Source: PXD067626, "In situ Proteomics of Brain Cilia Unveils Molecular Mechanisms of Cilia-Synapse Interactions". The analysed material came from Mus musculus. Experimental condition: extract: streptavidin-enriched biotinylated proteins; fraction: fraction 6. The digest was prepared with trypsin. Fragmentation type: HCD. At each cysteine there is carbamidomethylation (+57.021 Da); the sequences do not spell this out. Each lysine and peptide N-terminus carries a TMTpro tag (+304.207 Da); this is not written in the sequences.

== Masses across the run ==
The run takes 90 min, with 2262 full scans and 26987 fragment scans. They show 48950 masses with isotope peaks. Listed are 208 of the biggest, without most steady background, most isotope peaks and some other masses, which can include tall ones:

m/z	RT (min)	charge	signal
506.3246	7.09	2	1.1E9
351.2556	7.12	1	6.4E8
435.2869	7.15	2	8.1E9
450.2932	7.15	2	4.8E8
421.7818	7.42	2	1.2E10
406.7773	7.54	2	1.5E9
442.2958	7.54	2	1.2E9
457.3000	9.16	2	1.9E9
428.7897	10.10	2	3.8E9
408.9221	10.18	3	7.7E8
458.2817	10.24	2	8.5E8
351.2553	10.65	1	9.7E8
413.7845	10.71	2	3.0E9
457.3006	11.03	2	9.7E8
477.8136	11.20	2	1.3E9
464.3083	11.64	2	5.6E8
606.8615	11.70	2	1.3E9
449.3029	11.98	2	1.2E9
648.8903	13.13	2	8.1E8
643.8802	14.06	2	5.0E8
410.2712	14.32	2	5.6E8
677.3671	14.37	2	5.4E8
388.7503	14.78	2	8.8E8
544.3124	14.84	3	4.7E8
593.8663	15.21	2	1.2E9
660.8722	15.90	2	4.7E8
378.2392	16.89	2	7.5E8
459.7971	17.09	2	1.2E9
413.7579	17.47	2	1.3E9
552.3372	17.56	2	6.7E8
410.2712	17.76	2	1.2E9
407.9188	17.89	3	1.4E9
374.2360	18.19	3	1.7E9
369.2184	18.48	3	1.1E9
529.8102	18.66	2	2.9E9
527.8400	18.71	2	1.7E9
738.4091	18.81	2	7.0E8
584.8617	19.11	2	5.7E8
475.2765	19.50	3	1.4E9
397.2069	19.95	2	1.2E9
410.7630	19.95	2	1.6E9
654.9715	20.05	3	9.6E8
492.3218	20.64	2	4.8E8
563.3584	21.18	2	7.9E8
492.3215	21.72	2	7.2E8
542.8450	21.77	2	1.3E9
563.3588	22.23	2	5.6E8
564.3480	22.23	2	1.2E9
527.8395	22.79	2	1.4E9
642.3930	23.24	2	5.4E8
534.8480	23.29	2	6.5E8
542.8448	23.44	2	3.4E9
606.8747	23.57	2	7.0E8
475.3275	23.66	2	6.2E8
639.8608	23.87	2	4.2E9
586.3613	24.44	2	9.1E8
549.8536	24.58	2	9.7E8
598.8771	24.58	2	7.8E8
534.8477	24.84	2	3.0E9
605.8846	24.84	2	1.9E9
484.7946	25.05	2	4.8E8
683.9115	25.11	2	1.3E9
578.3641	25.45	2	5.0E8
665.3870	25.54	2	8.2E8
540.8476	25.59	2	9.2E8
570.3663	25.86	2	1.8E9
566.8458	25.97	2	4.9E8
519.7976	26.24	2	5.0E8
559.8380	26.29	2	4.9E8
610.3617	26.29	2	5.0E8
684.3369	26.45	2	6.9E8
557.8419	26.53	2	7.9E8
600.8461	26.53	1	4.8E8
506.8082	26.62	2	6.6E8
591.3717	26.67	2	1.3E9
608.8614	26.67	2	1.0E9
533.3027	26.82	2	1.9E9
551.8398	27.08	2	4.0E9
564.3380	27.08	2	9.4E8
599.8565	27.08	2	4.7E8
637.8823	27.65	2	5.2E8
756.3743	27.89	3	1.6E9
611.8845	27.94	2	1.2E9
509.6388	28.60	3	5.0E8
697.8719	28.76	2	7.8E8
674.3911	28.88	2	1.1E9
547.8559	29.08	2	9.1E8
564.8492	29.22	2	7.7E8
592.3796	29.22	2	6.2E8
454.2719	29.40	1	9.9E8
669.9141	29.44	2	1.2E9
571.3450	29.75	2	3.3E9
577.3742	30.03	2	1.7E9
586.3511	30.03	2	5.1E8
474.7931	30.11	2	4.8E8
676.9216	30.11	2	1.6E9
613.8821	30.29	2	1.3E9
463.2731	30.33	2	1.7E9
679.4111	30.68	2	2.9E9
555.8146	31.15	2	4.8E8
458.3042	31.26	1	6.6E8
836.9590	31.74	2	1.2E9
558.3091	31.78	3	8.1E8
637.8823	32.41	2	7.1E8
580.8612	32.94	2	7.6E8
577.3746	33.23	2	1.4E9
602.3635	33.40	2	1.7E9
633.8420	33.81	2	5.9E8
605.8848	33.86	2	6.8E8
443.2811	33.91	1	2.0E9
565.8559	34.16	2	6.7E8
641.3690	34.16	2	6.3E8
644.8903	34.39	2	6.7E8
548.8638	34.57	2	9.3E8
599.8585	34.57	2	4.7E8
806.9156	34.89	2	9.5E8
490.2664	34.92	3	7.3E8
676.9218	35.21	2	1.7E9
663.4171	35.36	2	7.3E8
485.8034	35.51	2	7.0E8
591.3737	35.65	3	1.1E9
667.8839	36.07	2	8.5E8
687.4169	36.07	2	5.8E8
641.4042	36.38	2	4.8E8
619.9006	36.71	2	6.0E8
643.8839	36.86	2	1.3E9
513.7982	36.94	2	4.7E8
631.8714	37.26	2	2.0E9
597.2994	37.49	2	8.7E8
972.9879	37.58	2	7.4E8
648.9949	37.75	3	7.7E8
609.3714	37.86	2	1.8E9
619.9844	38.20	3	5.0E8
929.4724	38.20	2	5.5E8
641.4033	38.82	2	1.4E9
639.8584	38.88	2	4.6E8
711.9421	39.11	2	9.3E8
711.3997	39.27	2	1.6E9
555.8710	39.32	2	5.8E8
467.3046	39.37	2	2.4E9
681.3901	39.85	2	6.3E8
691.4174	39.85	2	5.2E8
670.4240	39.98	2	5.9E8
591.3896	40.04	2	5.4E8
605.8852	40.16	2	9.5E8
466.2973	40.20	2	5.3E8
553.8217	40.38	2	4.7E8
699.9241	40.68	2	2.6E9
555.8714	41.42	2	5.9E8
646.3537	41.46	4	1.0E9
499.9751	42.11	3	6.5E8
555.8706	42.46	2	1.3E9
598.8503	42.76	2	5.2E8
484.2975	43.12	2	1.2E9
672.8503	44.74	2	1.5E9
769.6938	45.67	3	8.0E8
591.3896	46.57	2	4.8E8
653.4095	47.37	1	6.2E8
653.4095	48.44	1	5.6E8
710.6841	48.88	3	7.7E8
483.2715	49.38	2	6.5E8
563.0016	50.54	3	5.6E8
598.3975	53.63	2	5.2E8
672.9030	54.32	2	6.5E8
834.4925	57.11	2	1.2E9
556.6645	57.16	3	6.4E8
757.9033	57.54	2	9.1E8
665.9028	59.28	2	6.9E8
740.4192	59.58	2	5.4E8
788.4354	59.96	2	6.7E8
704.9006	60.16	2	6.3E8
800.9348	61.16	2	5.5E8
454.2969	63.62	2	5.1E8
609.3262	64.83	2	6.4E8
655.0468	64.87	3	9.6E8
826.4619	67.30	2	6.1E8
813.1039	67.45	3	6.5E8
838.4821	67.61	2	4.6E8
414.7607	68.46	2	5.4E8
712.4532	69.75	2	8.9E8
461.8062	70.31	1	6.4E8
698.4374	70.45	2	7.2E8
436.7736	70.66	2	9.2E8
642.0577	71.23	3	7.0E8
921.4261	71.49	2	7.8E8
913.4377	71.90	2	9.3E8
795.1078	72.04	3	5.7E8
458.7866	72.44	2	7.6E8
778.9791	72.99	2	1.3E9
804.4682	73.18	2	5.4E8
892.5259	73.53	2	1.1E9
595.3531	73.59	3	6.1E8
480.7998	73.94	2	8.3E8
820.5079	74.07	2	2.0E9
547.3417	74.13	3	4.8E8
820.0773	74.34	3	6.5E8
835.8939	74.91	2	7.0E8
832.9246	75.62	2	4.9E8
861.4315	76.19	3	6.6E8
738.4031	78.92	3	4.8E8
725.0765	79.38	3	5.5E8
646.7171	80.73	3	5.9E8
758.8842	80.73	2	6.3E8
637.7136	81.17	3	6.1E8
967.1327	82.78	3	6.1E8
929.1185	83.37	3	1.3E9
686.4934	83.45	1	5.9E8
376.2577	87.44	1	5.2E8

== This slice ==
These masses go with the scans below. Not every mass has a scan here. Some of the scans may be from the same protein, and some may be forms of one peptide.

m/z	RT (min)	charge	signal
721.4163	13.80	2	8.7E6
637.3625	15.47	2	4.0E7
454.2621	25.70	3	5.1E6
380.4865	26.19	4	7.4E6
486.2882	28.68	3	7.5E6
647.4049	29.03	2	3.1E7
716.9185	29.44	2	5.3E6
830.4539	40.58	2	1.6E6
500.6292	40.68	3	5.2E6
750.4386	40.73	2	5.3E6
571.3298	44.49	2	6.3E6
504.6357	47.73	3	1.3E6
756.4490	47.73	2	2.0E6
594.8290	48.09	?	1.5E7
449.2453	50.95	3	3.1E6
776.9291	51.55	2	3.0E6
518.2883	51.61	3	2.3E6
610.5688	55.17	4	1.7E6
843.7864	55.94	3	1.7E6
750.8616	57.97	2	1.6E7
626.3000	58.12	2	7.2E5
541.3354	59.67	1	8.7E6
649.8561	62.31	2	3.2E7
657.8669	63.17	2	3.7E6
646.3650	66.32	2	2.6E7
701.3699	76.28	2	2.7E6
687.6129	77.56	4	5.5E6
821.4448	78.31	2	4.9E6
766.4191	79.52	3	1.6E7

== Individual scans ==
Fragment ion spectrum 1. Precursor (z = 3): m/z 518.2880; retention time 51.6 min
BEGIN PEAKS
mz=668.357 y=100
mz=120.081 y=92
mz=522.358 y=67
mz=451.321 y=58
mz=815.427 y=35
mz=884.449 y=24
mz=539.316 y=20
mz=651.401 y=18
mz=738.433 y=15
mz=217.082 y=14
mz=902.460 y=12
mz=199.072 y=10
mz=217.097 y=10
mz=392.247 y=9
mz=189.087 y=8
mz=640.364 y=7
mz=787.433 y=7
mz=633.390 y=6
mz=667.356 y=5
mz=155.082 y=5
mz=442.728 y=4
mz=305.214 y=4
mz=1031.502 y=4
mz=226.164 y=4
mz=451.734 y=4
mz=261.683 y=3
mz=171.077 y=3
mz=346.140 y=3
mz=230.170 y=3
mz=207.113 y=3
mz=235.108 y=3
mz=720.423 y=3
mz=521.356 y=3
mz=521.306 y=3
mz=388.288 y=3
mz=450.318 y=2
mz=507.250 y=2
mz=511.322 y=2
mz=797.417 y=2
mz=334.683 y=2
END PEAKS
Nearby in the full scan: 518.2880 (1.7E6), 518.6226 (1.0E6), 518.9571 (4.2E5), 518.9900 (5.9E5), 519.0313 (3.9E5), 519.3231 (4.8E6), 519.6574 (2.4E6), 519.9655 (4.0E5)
Peptide candidates: {"SFEFSEAK": "99%"}
From: Microtubule-associated protein 1B (Map1b, P14873)
Peak identities:
451.321 → y1
226.164 → y1++
522.358 → y2
261.683 → y2++
651.401 → y3
738.433 → y4
392.247 → b1
539.316 → b2
668.357 → b3
815.427 → b4
902.460 → b5
1031.502 → b6
633.390 → y3-H2O
720.423 → y4-H2O
521.306 → b2-H2O
797.417 → b4-H2O
884.449 → b5-H2O
511.322 → a2
640.364 → a3
787.433 → a4
189.087 → internal SE-CO
199.072 → internal SE-H2O
207.113 → internal FS-CO
217.082 → internal SE
217.097 → internal FS-H2O
235.108 → internal FS
120.081 → imm F
305.214 → cleaved tag

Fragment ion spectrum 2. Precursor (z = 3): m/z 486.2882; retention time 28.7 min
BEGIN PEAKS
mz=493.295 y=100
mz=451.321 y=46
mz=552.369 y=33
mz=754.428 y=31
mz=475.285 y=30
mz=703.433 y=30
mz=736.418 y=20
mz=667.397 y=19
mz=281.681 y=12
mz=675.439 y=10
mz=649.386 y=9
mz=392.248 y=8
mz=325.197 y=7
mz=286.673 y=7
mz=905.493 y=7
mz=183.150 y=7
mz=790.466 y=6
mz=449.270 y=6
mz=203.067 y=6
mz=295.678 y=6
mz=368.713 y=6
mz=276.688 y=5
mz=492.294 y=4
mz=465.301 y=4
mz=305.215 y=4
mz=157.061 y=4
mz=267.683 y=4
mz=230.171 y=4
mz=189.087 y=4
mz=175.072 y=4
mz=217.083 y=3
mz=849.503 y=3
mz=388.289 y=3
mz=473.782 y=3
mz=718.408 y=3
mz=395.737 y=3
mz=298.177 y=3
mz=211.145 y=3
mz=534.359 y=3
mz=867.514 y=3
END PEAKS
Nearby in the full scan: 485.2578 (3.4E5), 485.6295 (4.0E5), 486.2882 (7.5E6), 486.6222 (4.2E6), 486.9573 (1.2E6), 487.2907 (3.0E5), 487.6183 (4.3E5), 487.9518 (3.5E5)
Peptide candidates: {"STPLSDTK": "99%"}
From: Microtubule-associated protein 1B (Map1b, P14873)
Peak identities:
451.321 → y1
552.369 → y2
276.688 → y2++
667.397 → y3
754.428 → y4
867.514 → y5
392.248 → b1
493.295 → b2
703.433 → b4
790.466 → b5
905.493 → b6
534.359 → y2-H2O
267.683 → y2-H2O++
649.386 → y3-H2O
325.197 → y3-H2O++
736.418 → y4-H2O
368.713 → y4-H2O++
849.503 → y5-H2O
473.782 → y6-H2O++
475.285 → b2-H2O
465.301 → a2
675.439 → a4
175.072 → internal SD-CO
183.150 → internal PL-CO
189.087 → internal DT-CO
203.067 → internal SD
211.145 → internal PL
217.083 → internal DT
298.177 → internal PLS
305.215 → cleaved tag

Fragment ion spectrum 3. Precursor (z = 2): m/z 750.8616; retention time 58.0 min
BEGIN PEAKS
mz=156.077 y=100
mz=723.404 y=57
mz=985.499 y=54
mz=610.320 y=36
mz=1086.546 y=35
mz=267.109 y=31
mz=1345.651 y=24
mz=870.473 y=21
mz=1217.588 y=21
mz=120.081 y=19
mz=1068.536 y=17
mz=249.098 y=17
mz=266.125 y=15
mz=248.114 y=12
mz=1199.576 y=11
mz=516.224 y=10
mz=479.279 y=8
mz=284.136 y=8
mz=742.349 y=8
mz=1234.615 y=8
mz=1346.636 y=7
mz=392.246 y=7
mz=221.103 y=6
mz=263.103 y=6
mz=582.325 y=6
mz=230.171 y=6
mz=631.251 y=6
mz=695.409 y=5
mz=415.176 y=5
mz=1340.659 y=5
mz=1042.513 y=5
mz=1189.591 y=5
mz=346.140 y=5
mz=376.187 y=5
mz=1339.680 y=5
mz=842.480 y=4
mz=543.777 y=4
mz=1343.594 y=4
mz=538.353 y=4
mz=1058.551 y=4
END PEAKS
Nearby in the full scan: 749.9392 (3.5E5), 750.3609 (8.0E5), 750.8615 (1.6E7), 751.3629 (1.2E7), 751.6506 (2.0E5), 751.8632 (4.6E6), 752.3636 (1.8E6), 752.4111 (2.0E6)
Peptide candidates: {"SSMLFDTMQH": "99%"}
From: Microtubule-associated protein 1B (Map1b, P14873)
Peak identities:
156.077 → y1
284.136 → y2
415.176 → y3
516.224 → y4
631.251 → y5
392.246 → b1
479.279 → b2
610.320 → b3
723.404 → b4
870.473 → b5
985.499 → b6
1086.546 → b7
1217.588 → b8
1345.651 → b9
266.125 → y2-H2O
267.109 → y2-NH3
1068.536 → b7-H2O
1199.576 → b8-H2O
582.325 → a3
695.409 → a4
842.480 → a5
1058.551 → a7
1189.591 → a8
742.349 → p-NH3++
263.103 → internal FD
376.187 → internal LFD
120.081 → imm F

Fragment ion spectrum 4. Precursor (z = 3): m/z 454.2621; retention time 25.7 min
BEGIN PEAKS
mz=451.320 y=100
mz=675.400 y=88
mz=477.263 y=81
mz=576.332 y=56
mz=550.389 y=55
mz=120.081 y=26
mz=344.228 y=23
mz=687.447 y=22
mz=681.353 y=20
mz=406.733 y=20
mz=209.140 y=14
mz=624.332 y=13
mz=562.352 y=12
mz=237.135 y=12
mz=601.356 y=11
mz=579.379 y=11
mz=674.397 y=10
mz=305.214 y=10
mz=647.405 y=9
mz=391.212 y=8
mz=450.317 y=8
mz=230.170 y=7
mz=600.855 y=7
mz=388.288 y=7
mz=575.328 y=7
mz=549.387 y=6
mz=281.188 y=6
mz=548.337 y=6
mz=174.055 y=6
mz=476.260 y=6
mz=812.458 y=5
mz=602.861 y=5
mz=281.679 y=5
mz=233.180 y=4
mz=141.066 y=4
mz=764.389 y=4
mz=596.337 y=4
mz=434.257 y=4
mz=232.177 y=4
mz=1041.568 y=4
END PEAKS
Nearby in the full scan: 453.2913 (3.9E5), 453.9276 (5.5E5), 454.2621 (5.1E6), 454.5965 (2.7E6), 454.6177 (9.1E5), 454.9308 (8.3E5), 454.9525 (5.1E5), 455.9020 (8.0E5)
Peptide candidates: {"GDFGTQK": "98%"}
From: Importin subunit alpha-4 (Kpna3, O35344) (or a close relative)
Peak identities:
451.320 → y1
579.379 → y2
477.263 → b2
624.332 → b3
681.353 → b4
562.352 → y2-NH3
281.679 → y2-NH3++
764.389 → b5-H2O
596.337 → a3
120.081 → imm F
305.214 → cleaved tag
Likely also present: GDVVHVK (3+, m/z 454.62): y2 550.389, b3 576.332, b4 675.400, y3 687.447, b5 812.458

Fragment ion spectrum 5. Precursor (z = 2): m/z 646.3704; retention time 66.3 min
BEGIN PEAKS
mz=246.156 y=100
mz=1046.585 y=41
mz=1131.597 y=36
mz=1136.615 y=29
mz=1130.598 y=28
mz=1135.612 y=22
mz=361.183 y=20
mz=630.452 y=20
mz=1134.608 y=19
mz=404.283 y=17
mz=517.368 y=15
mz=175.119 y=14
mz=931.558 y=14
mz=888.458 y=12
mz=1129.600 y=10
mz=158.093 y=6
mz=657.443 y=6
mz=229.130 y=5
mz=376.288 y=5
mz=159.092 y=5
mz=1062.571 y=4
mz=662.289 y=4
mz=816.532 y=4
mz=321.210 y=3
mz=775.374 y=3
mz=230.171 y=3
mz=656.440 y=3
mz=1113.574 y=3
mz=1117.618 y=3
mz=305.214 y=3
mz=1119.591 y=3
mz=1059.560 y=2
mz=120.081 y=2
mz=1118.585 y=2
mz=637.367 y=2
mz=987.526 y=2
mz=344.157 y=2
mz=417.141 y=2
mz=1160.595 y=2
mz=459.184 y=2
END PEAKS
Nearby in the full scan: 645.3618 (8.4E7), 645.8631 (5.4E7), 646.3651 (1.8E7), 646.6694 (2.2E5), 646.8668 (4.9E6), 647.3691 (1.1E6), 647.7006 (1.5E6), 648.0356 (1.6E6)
Peptide candidates: {"VLIWDDAR": "99%"}
From: WD repeat domain phosphoinositide-interacting protein 4 (Wdr45, Q91VM3)
Peak identities:
175.119 → y1
246.156 → y2
361.183 → y3
662.289 → y5
775.374 → y6
888.458 → y7
404.283 → b1
517.368 → b2
630.452 → b3
816.532 → b4
931.558 → b5
1046.585 → b6
1117.618 → b7
158.093 → y1-NH3
229.130 → y2-NH3
344.157 → y3-NH3
459.184 → y4-NH3
376.288 → a1
637.367 → p-H2O++
417.141 → internal WDD
159.092 → imm W
305.214 → cleaved tag

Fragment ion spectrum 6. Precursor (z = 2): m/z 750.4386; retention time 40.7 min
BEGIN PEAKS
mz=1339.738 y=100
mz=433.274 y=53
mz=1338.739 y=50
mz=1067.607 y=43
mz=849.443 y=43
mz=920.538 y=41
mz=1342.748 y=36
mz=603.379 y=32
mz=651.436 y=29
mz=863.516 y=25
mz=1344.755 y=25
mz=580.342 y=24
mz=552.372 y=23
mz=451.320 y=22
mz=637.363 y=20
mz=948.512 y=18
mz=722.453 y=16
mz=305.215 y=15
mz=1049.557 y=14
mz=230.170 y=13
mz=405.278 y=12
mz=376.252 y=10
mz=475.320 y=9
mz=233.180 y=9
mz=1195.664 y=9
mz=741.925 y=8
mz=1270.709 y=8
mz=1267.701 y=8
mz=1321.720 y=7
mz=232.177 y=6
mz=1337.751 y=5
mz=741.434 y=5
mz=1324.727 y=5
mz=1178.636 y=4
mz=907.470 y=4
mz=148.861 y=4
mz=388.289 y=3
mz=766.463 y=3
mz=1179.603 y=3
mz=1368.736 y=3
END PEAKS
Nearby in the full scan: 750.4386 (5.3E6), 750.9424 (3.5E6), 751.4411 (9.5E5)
Peptide candidates: {"QFGPDVTK": "99%"}
From: Serine/threonine-protein phosphatase 5 (Ppp5c, Q60676)
Peak identities:
451.320 → y1
552.372 → y2
651.436 → y3
766.463 → y4
863.516 → y5
920.538 → y6
1067.607 → y7
433.274 → b1
580.342 → b2
637.363 → b3
849.443 → b5
948.512 → b6
1049.557 → b7
405.278 → a1
741.434 → p-H2O++
741.925 → p-NH3++
305.215 → cleaved tag

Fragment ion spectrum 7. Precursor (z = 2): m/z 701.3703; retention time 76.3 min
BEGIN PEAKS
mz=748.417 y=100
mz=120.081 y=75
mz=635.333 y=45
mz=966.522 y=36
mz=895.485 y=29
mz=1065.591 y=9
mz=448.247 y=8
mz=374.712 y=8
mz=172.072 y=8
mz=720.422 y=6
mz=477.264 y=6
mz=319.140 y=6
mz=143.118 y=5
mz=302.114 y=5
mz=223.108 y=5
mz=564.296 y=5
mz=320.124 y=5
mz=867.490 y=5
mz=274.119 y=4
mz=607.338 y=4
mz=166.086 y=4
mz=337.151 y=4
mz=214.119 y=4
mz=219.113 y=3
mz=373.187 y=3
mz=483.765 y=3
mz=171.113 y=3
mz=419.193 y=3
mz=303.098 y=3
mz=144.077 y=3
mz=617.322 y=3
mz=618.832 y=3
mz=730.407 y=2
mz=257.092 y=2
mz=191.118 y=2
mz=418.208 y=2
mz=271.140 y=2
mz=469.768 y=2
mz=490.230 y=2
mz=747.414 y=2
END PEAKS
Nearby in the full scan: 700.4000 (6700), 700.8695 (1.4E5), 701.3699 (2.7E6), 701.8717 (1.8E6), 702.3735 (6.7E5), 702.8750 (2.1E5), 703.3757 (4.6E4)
Peptide candidates: {"GDSALFAVNGF": "99%"}
From: Microtubule-associated protein 1B (Map1b, P14873) (or a close relative)
Peak identities:
166.086 → y1
223.108 → y2
337.151 → y3
477.264 → b2
564.296 → b3
635.333 → b4
748.417 → b5
895.485 → b6
966.522 → b7
1065.591 → b8
319.140 → y3-H2O
320.124 → y3-NH3
418.208 → y4-H2O
419.193 → y4-NH3
490.230 → y5-NH3
617.322 → b4-H2O
730.407 → b5-H2O
607.338 → a4
720.422 → a5
867.490 → a6
143.118 → internal AV-CO
144.077 → internal NG-CO
171.113 → internal AV
172.072 → internal NG
191.118 → internal FA-CO
214.119 → internal VN
219.113 → internal FA
271.140 → internal VNG
120.081 → imm F

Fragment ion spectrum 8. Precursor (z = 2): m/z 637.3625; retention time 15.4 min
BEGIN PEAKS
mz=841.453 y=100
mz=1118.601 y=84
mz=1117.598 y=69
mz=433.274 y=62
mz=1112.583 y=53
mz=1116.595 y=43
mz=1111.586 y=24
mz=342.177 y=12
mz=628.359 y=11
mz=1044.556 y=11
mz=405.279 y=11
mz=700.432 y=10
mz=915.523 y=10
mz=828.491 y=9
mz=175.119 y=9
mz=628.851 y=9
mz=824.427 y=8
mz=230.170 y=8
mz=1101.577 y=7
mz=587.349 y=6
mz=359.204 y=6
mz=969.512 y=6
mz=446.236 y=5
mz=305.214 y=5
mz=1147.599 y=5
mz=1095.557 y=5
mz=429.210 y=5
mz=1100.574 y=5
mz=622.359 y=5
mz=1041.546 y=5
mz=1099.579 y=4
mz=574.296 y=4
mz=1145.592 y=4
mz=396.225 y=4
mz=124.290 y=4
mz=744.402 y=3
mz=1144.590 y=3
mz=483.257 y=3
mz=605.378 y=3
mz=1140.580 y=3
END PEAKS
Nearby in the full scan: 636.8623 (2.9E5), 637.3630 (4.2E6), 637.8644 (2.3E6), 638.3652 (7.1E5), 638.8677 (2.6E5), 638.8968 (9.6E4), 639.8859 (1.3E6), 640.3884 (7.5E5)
Peptide candidates: {"QPGIQSPSR": "99%"}
From: Microtubule-associated protein 1B (Map1b, P14873)
Peak identities:
175.119 → y1
359.204 → y3
446.236 → y4
574.296 → y5
744.402 → y7
841.453 → y8
433.274 → b1
587.349 → b3
700.432 → b4
828.491 → b5
915.523 → b6
342.177 → y3-NH3
429.210 → y4-NH3
824.427 → y8-NH3
405.279 → a1
628.359 → p-H2O++
628.851 → p-NH3++
396.225 → internal PGIQ
483.257 → internal PGIQS
305.214 → cleaved tag

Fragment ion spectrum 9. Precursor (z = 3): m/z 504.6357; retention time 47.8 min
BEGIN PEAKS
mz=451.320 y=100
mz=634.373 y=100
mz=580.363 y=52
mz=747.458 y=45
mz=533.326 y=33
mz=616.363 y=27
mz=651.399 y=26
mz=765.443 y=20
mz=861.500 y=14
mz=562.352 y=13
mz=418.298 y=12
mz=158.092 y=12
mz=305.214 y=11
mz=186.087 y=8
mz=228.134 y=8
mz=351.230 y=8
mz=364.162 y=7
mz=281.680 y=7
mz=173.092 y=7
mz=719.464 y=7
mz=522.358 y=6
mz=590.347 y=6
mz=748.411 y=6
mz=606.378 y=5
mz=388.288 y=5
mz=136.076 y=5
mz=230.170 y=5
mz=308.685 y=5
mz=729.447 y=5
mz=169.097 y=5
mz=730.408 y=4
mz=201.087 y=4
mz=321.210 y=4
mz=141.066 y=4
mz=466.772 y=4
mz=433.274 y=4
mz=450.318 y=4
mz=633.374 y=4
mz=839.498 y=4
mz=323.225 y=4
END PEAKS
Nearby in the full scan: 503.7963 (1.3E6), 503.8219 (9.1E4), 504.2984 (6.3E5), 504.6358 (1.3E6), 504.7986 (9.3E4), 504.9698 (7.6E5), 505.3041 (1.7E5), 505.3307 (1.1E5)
Peptide candidates: {"LDTLNAEK": "99%"}
From: Huntingtin-interacting protein 1-related protein (Hip1r, Q9JKY5)
Peak identities:
451.320 → y1
580.363 → y2
651.399 → y3
765.443 → y4
418.298 → b1
533.326 → b2
634.373 → b3
747.458 → b4
861.500 → b5
562.352 → y2-H2O
281.680 → y2-H2O++
748.411 → y4-NH3
616.363 → b3-H2O
729.447 → b4-H2O
606.378 → a3
719.464 → a4
158.092 → internal NA-CO
173.092 → internal AE-CO
186.087 → internal NA
201.087 → internal AE
228.134 → internal LN
305.214 → cleaved tag

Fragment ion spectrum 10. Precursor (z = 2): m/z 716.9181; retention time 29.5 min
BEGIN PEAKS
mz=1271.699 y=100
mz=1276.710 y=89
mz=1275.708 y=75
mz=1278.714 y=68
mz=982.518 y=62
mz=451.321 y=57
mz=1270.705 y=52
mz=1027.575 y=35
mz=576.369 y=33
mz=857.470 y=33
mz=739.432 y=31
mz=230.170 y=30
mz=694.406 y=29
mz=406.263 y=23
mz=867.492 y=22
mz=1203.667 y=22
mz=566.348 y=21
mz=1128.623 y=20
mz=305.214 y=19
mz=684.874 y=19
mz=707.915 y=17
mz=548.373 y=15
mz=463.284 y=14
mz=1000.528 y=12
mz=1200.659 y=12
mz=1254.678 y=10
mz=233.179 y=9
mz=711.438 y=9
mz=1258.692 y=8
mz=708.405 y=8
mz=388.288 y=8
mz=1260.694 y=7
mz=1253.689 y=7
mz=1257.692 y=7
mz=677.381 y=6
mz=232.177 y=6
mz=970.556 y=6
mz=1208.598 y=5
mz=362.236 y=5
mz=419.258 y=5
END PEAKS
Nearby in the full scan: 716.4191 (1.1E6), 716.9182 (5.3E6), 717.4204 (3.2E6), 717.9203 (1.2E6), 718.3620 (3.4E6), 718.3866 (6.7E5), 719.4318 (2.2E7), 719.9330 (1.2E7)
Peptide candidates: {"TGLYQDK": "99%"}
From: Microtubule-associated protein 1B (Map1b, P14873)
Peak identities:
451.321 → y1
566.348 → y2
694.406 → y3
857.470 → y4
970.556 → y5
1027.575 → y6
406.263 → b1
463.284 → b2
576.369 → b3
739.432 → b4
867.492 → b5
982.518 → b6
677.381 → y3-NH3
548.373 → a3
711.438 → a4
707.915 → p-H2O++
708.405 → p-NH3++
305.214 → cleaved tag

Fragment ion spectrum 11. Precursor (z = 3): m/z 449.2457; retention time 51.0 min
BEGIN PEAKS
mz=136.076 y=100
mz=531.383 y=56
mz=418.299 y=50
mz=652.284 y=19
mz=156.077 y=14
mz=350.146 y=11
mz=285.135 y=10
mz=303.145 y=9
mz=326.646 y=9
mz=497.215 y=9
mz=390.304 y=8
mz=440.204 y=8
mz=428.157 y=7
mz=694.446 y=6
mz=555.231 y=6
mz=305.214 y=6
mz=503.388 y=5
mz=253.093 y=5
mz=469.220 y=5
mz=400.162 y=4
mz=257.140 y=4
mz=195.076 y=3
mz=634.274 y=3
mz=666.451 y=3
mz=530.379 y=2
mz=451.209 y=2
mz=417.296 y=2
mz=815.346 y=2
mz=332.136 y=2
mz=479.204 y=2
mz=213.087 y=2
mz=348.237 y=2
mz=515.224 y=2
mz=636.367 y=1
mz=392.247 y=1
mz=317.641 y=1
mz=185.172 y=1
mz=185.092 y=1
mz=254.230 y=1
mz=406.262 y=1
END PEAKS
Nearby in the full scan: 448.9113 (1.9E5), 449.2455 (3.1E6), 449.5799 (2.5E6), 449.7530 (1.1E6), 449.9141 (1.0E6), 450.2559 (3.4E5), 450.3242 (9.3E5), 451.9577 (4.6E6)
Peptide candidates: {"LLYPDHFH": "99%"}
From: Serine/threonine-protein phosphatase 5 (Ppp5c, Q60676)
Peak identities:
156.077 → y1
303.145 → y2
440.204 → y3
555.231 → y4
652.284 → y5
326.646 → y5++
815.346 → y6
418.299 → b1
531.383 → b2
694.446 → b3
285.135 → y2-H2O
634.274 → y5-H2O
317.641 → y5-H2O++
390.304 → a1
503.388 → a2
666.451 → a3
185.092 → internal PD-CO
213.087 → internal PD
253.093 → internal DH
350.146 → internal PDH
400.162 → internal DHF
497.215 → internal PDHF
136.076 → imm Y
305.214 → cleaved tag

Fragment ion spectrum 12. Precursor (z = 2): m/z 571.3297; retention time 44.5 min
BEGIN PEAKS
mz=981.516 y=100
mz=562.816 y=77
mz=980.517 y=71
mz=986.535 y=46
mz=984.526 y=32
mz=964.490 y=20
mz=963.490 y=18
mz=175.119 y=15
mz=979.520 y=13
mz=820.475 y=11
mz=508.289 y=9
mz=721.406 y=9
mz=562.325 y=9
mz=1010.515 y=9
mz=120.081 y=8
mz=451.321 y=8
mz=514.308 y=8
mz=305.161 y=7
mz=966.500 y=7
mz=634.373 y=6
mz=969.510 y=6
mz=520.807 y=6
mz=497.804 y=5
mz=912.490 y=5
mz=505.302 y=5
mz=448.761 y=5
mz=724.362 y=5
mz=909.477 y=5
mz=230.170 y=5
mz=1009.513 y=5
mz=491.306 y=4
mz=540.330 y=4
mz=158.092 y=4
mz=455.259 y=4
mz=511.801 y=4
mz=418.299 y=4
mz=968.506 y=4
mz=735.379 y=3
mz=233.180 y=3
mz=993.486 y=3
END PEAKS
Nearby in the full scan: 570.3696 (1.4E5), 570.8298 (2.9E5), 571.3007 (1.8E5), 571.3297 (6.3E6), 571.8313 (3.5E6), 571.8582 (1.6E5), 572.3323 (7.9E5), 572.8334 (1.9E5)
Peptide candidates: {"LSESVFR": "95%"}
From: Huntingtin-interacting protein 1-related protein (Hip1r, Q9JKY5)
Peak identities:
175.119 → y1
508.289 → y4
724.362 → y6
418.299 → b1
634.373 → b3
721.406 → b4
820.475 → b5
158.092 → y1-NH3
305.161 → y2-NH3
562.325 → p-H2O++
562.816 → p-NH3++
120.081 → imm F

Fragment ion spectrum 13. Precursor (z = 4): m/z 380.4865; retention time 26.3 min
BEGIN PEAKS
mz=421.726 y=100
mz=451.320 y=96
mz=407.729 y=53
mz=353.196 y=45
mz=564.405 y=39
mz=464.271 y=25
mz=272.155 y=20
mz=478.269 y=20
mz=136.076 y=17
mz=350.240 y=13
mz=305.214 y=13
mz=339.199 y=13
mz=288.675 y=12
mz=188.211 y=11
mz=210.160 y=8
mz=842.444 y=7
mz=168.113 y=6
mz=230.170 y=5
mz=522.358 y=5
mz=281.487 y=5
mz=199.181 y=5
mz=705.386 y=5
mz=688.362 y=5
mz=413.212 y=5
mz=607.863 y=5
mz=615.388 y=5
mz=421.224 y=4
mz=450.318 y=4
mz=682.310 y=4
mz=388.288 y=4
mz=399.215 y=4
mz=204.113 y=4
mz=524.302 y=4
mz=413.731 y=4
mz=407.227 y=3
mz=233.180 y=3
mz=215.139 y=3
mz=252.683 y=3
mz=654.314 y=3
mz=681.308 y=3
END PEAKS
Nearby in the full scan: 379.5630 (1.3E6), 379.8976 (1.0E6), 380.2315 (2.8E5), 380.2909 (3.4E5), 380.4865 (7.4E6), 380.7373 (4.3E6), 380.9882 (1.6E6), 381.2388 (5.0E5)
Peptide candidates: {"RDEHLLK": "95%"}
From: Importin subunit alpha-4 (Kpna3, O35344) (or a close relative)
Peak identities:
451.320 → y1
564.405 → y2
288.675 → b2++
705.386 → b3
353.196 → b3++
842.444 → b4
421.726 → b4++
281.487 → b4+++
478.269 → b5++
688.362 → b3-NH3
413.212 → b4-NH3++
305.214 → cleaved tag

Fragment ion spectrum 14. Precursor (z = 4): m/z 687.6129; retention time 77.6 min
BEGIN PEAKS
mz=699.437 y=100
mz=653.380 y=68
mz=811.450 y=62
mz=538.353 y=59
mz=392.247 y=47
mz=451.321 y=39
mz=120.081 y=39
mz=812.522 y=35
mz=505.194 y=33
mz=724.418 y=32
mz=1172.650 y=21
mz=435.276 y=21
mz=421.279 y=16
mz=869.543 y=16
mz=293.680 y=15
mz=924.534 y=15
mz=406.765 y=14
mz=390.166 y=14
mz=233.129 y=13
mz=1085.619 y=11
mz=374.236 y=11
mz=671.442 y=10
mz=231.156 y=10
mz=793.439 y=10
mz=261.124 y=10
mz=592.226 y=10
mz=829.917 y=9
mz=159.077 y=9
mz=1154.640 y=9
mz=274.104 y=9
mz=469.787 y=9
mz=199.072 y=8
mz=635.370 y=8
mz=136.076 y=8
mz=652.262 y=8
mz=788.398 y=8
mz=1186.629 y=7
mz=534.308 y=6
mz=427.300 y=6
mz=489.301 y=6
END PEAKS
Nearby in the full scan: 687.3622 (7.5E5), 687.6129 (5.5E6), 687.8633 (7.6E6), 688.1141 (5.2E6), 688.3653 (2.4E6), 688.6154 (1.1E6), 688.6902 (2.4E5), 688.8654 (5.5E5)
Peptide candidates: {"SPPLLGSESPYEDFLSADSK": "99%"}
From: Microtubule-associated protein 1B (Map1b, P14873)
Peak identities:
451.321 → y1
538.353 → y2
653.380 → y3
724.418 → y4
811.450 → y5
924.534 → y6
1186.629 → y8
788.398 → y11++
392.247 → b1
489.301 → b2
699.437 → b4
812.522 → b5
869.543 → b6
1085.619 → b8
1172.650 → b9
635.370 → y3-H2O
793.439 → y5-H2O
1154.640 → b9-H2O
671.442 → a4
159.077 → internal SA
233.129 → internal PY-CO
261.124 → internal PY
274.104 → internal GSE
390.166 → internal PYE
421.279 → internal PPLL
505.194 → internal PYED
652.262 → internal PYEDF
120.081 → imm F
136.076 → imm Y

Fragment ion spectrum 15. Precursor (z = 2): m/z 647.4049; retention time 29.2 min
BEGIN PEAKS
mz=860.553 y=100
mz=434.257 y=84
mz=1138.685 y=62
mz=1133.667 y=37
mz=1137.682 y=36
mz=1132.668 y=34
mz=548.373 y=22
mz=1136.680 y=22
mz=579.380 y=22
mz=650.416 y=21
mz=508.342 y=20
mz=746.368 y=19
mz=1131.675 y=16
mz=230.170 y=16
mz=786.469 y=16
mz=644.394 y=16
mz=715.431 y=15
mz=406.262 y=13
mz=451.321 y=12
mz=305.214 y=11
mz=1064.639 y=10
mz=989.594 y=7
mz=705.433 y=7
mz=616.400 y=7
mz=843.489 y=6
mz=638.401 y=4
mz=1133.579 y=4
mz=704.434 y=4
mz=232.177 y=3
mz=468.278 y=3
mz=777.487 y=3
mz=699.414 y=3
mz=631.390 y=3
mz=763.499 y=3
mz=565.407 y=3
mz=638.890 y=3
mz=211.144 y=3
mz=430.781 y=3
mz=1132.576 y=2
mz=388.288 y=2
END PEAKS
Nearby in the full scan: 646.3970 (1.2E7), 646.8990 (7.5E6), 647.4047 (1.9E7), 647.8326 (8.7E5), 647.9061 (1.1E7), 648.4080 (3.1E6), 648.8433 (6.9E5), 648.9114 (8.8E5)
Peptide candidates: {"EPLAAGK": "99%"}
From: Microtubule-associated protein 1B (Map1b, P14873)
Peak identities:
451.321 → y1
508.342 → y2
579.380 → y3
650.416 → y4
763.499 → y5
860.553 → y6
430.781 → y6++
434.257 → b1
644.394 → b3
715.431 → b4
786.469 → b5
843.489 → b6
406.262 → a1
616.400 → a3
638.401 → p-H2O++
638.890 → p-NH3++
211.144 → internal PL
305.214 → cleaved tag

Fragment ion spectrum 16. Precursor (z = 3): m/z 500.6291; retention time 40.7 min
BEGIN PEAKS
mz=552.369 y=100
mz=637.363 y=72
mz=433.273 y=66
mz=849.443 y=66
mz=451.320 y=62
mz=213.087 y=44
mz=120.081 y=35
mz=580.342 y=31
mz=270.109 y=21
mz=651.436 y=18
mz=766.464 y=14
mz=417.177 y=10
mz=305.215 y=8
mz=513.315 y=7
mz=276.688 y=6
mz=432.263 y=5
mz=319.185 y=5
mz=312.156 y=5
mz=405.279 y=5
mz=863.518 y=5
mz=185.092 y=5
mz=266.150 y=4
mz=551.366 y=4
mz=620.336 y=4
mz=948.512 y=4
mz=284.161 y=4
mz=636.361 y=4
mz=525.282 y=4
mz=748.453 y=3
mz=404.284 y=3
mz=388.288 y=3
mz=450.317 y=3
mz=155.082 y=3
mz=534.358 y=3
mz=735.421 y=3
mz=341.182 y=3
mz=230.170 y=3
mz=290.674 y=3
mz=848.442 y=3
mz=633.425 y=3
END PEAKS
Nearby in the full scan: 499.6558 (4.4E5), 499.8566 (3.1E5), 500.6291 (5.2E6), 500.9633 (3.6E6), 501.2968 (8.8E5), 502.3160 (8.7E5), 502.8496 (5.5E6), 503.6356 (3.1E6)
The same neutral mass as scan 6, in a different charge state and at about the same time. Recurring here: that scan's b3, b5, b6, y1, y2, y3, y4 and y5.
Peptide candidates: {"QFGPDVTK": "99%"}
From: Serine/threonine-protein phosphatase 5 (Ppp5c, Q60676)
Peak identities:
451.320 → y1
552.369 → y2
276.688 → y2++
651.436 → y3
766.464 → y4
863.518 → y5
432.263 → y5++
433.273 → b1
580.342 → b2
637.363 → b3
849.443 → b5
948.512 → b6
534.358 → y2-H2O
633.425 → y3-H2O
748.453 → y4-H2O
620.336 → b3-NH3
405.279 → a1
155.082 → internal GP
185.092 → internal PD-CO
213.087 → internal PD
270.109 → internal GPD
312.156 → internal PDV
417.177 → internal FGPD
120.081 → imm F
305.215 → cleaved tag

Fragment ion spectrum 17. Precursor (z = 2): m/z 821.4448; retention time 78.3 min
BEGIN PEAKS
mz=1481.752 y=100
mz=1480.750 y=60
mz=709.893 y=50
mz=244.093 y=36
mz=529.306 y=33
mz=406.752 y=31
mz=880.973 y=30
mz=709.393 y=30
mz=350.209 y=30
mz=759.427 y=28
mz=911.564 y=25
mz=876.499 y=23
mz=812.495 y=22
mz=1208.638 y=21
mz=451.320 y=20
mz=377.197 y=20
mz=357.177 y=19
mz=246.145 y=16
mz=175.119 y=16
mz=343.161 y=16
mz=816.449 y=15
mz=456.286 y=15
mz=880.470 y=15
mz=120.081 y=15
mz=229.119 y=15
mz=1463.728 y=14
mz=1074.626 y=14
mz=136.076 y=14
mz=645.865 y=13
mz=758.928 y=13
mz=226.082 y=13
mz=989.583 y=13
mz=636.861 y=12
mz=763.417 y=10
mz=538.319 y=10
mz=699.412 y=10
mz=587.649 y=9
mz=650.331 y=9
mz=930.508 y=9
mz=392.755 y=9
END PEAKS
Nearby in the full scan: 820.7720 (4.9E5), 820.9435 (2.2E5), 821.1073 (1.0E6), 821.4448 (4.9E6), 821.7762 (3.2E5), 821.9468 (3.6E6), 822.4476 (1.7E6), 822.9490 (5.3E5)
Peptide candidates: {"EESLLLFEAMR": "90%"}
From: Glutamine--tRNA ligase (Qars1, Q8BML9)
Peak identities:
175.119 → y1
377.197 → y3
1208.638 → y10
650.331 → b3
763.417 → b4
876.499 → b5
989.583 → b6
120.081 → imm F

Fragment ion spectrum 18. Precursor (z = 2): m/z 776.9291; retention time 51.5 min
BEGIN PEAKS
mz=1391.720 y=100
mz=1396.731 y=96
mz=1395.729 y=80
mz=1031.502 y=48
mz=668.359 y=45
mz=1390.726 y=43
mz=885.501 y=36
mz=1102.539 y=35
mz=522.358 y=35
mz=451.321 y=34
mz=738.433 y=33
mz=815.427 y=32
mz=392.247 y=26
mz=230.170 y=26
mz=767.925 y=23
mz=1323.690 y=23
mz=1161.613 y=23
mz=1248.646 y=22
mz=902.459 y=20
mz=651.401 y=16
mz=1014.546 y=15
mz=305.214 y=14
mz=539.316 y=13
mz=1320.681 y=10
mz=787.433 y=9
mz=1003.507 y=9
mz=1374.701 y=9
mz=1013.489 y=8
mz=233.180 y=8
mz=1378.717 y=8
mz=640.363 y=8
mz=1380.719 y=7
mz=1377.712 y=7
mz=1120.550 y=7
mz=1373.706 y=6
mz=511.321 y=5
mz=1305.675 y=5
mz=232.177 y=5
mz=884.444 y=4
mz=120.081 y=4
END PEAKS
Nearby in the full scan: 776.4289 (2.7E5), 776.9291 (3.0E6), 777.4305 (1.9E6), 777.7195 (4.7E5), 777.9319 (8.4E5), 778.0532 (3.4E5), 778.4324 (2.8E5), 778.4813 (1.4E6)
The same neutral mass as scan 1, at another charge and at about the same time. The peaks in common include scan 1's b3, b4, b5, b6, y1, y2, y3 and y4.
Peptide candidates: {"SFEFSEAK": "99%"}
From: Microtubule-associated protein 1B (Map1b, P14873)
Peak identities:
451.321 → y1
522.358 → y2
651.401 → y3
738.433 → y4
885.501 → y5
1014.546 → y6
1161.613 → y7
392.247 → b1
539.316 → b2
668.359 → b3
815.427 → b4
902.459 → b5
1031.502 → b6
1102.539 → b7
884.444 → b5-H2O
1013.489 → b6-H2O
511.321 → a2
640.363 → a3
787.433 → a4
1003.507 → a6
767.925 → p-H2O++
120.081 → imm F
305.214 → cleaved tag

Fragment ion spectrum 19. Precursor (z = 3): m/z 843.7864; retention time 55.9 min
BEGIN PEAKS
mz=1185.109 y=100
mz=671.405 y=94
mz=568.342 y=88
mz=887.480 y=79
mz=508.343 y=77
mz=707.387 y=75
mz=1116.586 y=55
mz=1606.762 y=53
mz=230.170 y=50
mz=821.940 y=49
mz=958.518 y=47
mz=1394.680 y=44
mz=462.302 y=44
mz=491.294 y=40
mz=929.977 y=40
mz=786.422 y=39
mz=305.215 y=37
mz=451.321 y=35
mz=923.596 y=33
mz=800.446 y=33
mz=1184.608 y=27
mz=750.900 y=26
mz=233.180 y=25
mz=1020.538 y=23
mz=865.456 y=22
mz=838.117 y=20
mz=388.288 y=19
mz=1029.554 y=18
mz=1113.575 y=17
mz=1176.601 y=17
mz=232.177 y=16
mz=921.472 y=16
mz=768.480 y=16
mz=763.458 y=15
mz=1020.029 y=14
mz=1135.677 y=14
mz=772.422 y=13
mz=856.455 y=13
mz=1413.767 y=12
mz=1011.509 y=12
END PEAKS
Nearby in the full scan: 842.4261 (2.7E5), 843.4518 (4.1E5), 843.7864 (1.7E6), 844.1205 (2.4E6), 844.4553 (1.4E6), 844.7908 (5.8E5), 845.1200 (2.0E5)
Peptide candidates: {"WKPDYDSAASEYGK": "99%"}
From: Gamma-soluble NSF attachment protein (Napg, Q9CWZ7)
Peak identities:
451.321 → y1
508.343 → y2
671.405 → y3
800.446 → y4
887.480 → y5
958.518 → y6
1029.554 → y7
1116.586 → y8
1394.680 → y10
1606.762 → y12
1020.029 → y13++
491.294 → b1
923.596 → b2
462.302 → b2++
1135.677 → b4
568.342 → b4++
1413.767 → b6
707.387 → b6++
750.900 → b7++
786.422 → b8++
821.940 → b9++
865.456 → b10++
929.977 → b11++
1011.509 → b12++
856.455 → b10-H2O++
921.472 → b11-NH3++
838.117 → p-NH3+++
305.215 → cleaved tag
1020.538 → y13++ 13C

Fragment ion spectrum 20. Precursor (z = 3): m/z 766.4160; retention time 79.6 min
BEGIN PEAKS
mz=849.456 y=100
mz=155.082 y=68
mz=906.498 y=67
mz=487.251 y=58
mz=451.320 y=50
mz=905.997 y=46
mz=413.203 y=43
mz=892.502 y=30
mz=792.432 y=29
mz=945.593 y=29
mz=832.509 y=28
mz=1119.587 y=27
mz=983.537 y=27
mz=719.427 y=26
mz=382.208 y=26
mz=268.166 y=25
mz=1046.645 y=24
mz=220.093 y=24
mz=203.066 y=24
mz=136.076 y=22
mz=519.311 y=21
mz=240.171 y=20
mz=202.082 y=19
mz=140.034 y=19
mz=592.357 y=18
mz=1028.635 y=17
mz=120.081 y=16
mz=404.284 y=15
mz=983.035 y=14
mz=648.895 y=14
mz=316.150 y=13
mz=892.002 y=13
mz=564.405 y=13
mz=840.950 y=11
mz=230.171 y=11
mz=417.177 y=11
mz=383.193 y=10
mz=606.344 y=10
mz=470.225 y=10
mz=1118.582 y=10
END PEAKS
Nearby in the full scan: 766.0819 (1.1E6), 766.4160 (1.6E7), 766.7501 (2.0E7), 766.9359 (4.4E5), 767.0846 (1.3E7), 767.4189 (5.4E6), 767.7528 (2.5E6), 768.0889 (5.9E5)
Peptide candidates: {"VDSILLTHIGDDNLPGINS": "99%"}
From: Microtubule-associated protein 1B (Map1b, P14873)
Peak identities:
220.093 → y2
487.251 → y5
404.284 → b1
519.311 → b2
606.344 → b3
719.427 → b4
832.509 → b5
945.593 → b6
1046.645 → b7
592.357 → b8++
648.895 → b9++
792.432 → b12++
849.456 → b13++
905.997 → b14++
983.035 → b16++
202.082 → y2-H2O
203.066 → y2-NH3
316.150 → y3-NH3
470.225 → y5-NH3
1028.635 → b7-H2O
840.950 → b13-NH3++
155.082 → internal PG
268.166 → internal LPG
382.208 → internal NLPG
906.498 → b14++ 13C
983.537 → b16++ 13C

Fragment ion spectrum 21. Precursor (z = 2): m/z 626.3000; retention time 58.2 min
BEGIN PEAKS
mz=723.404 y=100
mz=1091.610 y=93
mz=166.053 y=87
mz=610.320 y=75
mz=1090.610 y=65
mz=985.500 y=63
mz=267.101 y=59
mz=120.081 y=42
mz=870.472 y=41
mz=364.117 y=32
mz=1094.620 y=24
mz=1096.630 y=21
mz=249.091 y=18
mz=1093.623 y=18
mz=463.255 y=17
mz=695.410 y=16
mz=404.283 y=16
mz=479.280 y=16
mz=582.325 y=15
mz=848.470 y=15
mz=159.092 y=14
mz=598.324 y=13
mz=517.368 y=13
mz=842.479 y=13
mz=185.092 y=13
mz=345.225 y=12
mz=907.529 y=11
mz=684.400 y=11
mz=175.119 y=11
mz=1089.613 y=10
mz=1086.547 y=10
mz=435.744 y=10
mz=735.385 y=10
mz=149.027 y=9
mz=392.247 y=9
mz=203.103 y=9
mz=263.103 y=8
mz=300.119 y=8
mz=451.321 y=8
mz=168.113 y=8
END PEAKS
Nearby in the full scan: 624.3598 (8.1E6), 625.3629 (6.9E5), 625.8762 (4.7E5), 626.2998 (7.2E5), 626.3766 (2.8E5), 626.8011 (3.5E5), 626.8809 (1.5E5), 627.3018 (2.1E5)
Against scan 3, the neutral mass is about 249.12 Da lighter. The peaks in common include scan 3's b1, b2, b3, b4, b5, b6 and b7. Moved by the same mass: scan 3's y3 to 166.053 (y1 here), y4 to 267.101 (y2 here).
Peptide candidates: {"SSMLFDTM(+15.99)": "99%"}
From: Microtubule-associated protein 1B (Map1b, P14873)
Peak identities:
166.053 → y1
267.101 → y2
392.247 → b1
479.280 → b2
610.320 → b3
723.404 → b4
870.472 → b5
985.500 → b6
1086.547 → b7
203.103 → y2-CH4SO
249.091 → y2-H2O
364.117 → y3-H2O
582.325 → a3
695.410 → a4
842.479 → a5
263.103 → internal FD
120.081 → imm F

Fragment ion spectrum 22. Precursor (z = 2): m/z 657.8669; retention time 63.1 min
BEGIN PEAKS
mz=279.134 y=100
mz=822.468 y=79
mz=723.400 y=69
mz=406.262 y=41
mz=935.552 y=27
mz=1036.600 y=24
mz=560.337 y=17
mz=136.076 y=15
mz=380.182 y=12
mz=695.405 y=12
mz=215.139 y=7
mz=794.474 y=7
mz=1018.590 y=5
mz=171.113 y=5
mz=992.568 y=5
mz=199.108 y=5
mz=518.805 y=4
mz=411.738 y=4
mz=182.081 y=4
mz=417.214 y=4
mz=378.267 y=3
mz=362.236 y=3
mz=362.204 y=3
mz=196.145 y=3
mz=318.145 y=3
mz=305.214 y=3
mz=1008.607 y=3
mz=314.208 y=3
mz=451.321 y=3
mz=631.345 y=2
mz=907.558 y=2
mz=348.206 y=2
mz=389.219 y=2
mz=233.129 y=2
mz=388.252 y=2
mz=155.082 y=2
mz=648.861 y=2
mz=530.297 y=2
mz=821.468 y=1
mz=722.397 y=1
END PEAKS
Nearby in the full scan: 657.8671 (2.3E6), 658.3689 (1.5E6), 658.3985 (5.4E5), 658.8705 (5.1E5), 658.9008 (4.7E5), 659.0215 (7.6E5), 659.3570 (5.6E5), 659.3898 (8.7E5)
Peptide candidates: {"TPGYVITPY": "99%"}
From: Glutamine--tRNA ligase (Qars1, Q8BML9)
Peak identities:
182.081 → y1
279.134 → y2
380.182 → y3
406.262 → b1
560.337 → b3
723.400 → b4
822.468 → b5
935.552 → b6
1036.600 → b7
1018.590 → b7-H2O
378.267 → a1
695.405 → a4
794.474 → a5
907.558 → a6
1008.607 → a7
648.861 → p-H2O++
155.082 → internal PG
171.113 → internal TP-CO
199.108 → internal TP
215.139 → internal IT
314.208 → internal VIT
318.145 → internal PGY
417.214 → internal PGYV
530.297 → internal PGYVI
631.345 → internal PGYVIT
136.076 → imm Y
305.214 → cleaved tag

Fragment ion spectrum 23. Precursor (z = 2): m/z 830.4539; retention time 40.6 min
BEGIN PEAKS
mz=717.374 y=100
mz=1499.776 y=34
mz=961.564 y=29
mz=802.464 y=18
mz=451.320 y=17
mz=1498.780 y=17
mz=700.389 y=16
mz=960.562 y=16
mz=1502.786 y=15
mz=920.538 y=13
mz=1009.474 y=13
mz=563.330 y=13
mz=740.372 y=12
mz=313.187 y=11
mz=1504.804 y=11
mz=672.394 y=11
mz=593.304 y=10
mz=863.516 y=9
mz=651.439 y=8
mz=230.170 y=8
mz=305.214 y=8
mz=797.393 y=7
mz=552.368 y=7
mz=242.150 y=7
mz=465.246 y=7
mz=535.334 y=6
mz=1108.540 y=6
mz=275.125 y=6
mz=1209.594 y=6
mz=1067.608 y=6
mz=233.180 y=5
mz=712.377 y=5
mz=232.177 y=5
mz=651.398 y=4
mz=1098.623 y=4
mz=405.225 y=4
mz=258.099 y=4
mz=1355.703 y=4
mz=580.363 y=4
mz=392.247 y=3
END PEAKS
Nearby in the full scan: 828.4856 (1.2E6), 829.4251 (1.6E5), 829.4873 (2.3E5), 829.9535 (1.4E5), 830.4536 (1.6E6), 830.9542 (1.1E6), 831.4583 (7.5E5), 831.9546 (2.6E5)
Relative to scan 16, this peptide measures about 160.03 Da heavier. The peaks in common include scan 16's y1, y2, y3 and y5. Moved by the same mass: that scan's b1 to 593.304 (b2 here), b2 to 740.372 (b3 here), b3 to 797.393 (b4 here), b5 to 1009.474 (b6 here), b6 to 1108.540 (b7 here).
Peptide candidates: {"CQFGPDVTK": "99%"}
From: Serine/threonine-protein phosphatase 5 (Ppp5c, Q60676)
Peak identities:
451.320 → y1
552.368 → y2
651.439 → y3
863.516 → y5
920.538 → y6
1067.608 → y7
465.246 → b1
593.304 → b2
740.372 → b3
797.393 → b4
1009.474 → b6
1108.540 → b7
1209.594 → b8
712.377 → a3
305.214 → cleaved tag

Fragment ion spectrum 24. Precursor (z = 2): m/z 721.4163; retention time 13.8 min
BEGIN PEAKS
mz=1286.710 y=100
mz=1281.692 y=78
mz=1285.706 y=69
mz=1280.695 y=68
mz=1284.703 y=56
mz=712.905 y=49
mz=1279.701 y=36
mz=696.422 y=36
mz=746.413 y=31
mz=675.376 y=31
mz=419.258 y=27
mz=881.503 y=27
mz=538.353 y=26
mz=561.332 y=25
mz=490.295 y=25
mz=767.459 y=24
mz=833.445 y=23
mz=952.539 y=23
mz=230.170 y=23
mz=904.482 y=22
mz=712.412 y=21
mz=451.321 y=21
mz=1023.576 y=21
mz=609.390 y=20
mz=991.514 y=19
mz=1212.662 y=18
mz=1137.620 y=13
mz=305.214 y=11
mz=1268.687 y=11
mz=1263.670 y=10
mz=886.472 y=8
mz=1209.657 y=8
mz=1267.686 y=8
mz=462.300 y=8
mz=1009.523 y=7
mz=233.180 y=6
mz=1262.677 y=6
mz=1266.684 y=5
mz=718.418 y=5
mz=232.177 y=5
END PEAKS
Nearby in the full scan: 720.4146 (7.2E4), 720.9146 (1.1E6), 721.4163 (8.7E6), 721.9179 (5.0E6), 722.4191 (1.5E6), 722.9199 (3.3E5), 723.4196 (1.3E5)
Peptide candidates: {"NAANASASK": "99%"}
From: Microtubule-associated protein 1B (Map1b, P14873)
Peak identities:
451.321 → y1
538.353 → y2
609.390 → y3
696.422 → y4
767.459 → y5
881.503 → y6
952.539 → y7
1023.576 → y8
419.258 → b1
490.295 → b2
561.332 → b3
675.376 → b4
746.413 → b5
833.445 → b6
904.482 → b7
991.514 → b8
886.472 → b7-H2O
462.300 → a2
718.418 → a5
712.412 → p-H2O++
712.905 → p-NH3++
305.214 → cleaved tag

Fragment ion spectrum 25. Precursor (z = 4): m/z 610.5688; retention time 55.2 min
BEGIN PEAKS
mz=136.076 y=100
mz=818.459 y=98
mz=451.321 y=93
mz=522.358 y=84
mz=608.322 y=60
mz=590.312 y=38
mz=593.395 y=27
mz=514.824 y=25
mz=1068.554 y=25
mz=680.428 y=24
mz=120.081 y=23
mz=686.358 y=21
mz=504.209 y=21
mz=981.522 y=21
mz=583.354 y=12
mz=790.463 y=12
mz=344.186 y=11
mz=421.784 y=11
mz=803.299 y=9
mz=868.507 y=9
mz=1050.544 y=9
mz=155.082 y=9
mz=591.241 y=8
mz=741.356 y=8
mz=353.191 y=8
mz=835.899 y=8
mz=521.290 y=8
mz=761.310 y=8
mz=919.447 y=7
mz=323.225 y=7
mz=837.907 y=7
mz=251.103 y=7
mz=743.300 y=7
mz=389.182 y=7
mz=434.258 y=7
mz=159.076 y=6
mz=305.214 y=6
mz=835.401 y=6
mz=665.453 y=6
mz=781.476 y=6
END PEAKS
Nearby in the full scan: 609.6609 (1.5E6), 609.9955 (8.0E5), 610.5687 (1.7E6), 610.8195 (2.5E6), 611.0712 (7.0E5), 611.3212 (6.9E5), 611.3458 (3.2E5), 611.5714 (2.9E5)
Peptide candidates: {"ESSPLYSPGFSDSTSAAK": "99%"}
From: Microtubule-associated protein 1B (Map1b, P14873)
Peak identities:
451.321 → y1
522.358 → y2
593.395 → y3
680.428 → y4
781.476 → y5
868.507 → y6
686.358 → y11++
434.258 → b1
521.290 → b2
608.322 → b3
818.459 → b5
981.522 → b6
1068.554 → b7
590.312 → b3-H2O
1050.544 → b7-H2O
790.463 → a5
155.082 → internal PG
159.076 → internal SA
251.103 → internal YS
389.182 → internal SPGF
504.209 → internal PGFSD
591.241 → internal PGFSDS
120.081 → imm F
136.076 → imm Y
305.214 → cleaved tag

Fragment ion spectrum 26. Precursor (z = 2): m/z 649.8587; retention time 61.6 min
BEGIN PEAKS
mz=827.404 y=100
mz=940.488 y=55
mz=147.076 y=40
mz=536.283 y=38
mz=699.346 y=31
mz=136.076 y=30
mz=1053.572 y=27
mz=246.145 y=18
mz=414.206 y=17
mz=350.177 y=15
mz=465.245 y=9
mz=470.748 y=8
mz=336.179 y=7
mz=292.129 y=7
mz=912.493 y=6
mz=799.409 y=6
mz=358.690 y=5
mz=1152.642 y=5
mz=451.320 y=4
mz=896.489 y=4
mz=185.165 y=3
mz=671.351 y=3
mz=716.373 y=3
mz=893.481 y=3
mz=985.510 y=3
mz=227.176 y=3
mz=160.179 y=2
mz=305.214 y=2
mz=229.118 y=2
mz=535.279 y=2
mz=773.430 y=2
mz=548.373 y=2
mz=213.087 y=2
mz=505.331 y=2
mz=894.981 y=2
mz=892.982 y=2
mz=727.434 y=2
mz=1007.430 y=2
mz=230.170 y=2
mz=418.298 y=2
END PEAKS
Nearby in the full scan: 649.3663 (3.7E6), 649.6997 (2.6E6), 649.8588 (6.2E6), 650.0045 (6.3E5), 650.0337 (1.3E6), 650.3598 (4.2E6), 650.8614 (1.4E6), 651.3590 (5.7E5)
Peptide candidates: {"CAYQILVQ": "99%"}
From: Serine/threonine-protein phosphatase 5 (Ppp5c, Q60676)
Peak identities:
147.076 → y1
246.145 → y2
465.245 → b1
536.283 → b2
699.346 → b3
827.404 → b4
940.488 → b5
1053.572 → b6
1152.642 → b7
229.118 → y2-NH3
671.351 → a3
799.409 → a4
912.493 → a5
227.176 → internal IL
292.129 → internal YQ
136.076 → imm Y
305.214 → cleaved tag

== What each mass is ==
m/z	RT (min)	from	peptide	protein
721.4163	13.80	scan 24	NAANASASK	Map1b
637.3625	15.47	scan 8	QPGIQSPSR	Map1b
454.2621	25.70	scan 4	GDFGTQK	Kpna3 (or a close relative)
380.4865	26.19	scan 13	RDEHLLK	Kpna3 (or a close relative)
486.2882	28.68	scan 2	STPLSDTK	Map1b
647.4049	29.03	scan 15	EPLAAGK	Map1b
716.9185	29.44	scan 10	TGLYQDK	Map1b
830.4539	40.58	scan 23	CQFGPDVTK	Ppp5c
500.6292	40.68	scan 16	QFGPDVTK	Ppp5c
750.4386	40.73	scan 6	QFGPDVTK	Ppp5c
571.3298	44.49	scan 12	LSESVFR	Hip1r
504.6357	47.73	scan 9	LDTLNAEK	Hip1r
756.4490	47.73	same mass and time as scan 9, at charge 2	LDTLNAEK	Hip1r
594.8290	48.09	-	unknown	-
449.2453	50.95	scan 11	LLYPDHFH	Ppp5c
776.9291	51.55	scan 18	SFEFSEAK	Map1b
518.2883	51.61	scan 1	SFEFSEAK	Map1b
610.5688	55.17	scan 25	ESSPLYSPGFSDSTSAAK	Map1b
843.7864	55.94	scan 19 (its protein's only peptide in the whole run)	WKPDYDSAASEYGK	Napg (rests on one peptide)
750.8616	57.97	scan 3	SSMLFDTMQH	Map1b
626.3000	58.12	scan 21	SSMLFDTM(+15.99)	Map1b
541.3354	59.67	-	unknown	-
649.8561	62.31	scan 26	CAYQILVQ	Ppp5c
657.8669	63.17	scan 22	TPGYVITPY	Qars1
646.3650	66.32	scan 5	VLIWDDAR	Wdr45
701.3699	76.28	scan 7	GDSALFAVNGF	Map1b (or a close relative)
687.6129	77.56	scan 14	SPPLLGSESPYEDFLSADSK	Map1b
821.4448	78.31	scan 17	EESLLLFEAMR	Qars1
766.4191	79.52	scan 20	VDSILLTHIGDDNLPGINS	Map1b

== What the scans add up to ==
- Scans 1, 2, 3, 7, 8, 10, 14, 15, 18, 20, 21, 24 and 25: 12 peptides of Microtubule-associated protein 1B (Map1b, P14873). These scans cover residues 270-280, 304-322, 740-747, 766-772, 1068-1076, 1357-1364, 1395-1414, 1446-1452, 1787-1804, 1830-1839 and 2318-2326 of its 2464 residues. 1 of the peptides could also come from a close relative.
- Scans 4 and 13: 2 peptides of Importin subunit alpha-4 (Kpna3, O35344). These scans cover residues 41-47 and 380-386 of its 521 residues. Each could also come from a close relative.
- Scans 6, 11, 16, 23 and 26: 4 peptides of Serine/threonine-protein phosphatase 5 (Ppp5c, Q60676). These scans cover residues 208-215, 291-298 and 404-412 of its 499 residues.
- Scans 9 and 12: 2 peptides of Huntingtin-interacting protein 1-related protein (Hip1r, Q9JKY5). These scans cover residues 189-195 and 549-556 of its 1068 residues.
- Scans 17 and 22: 2 peptides of Glutamine--tRNA ligase (Qars1, Q8BML9). These scans cover residues 240-248 and 381-391 of its 775 residues.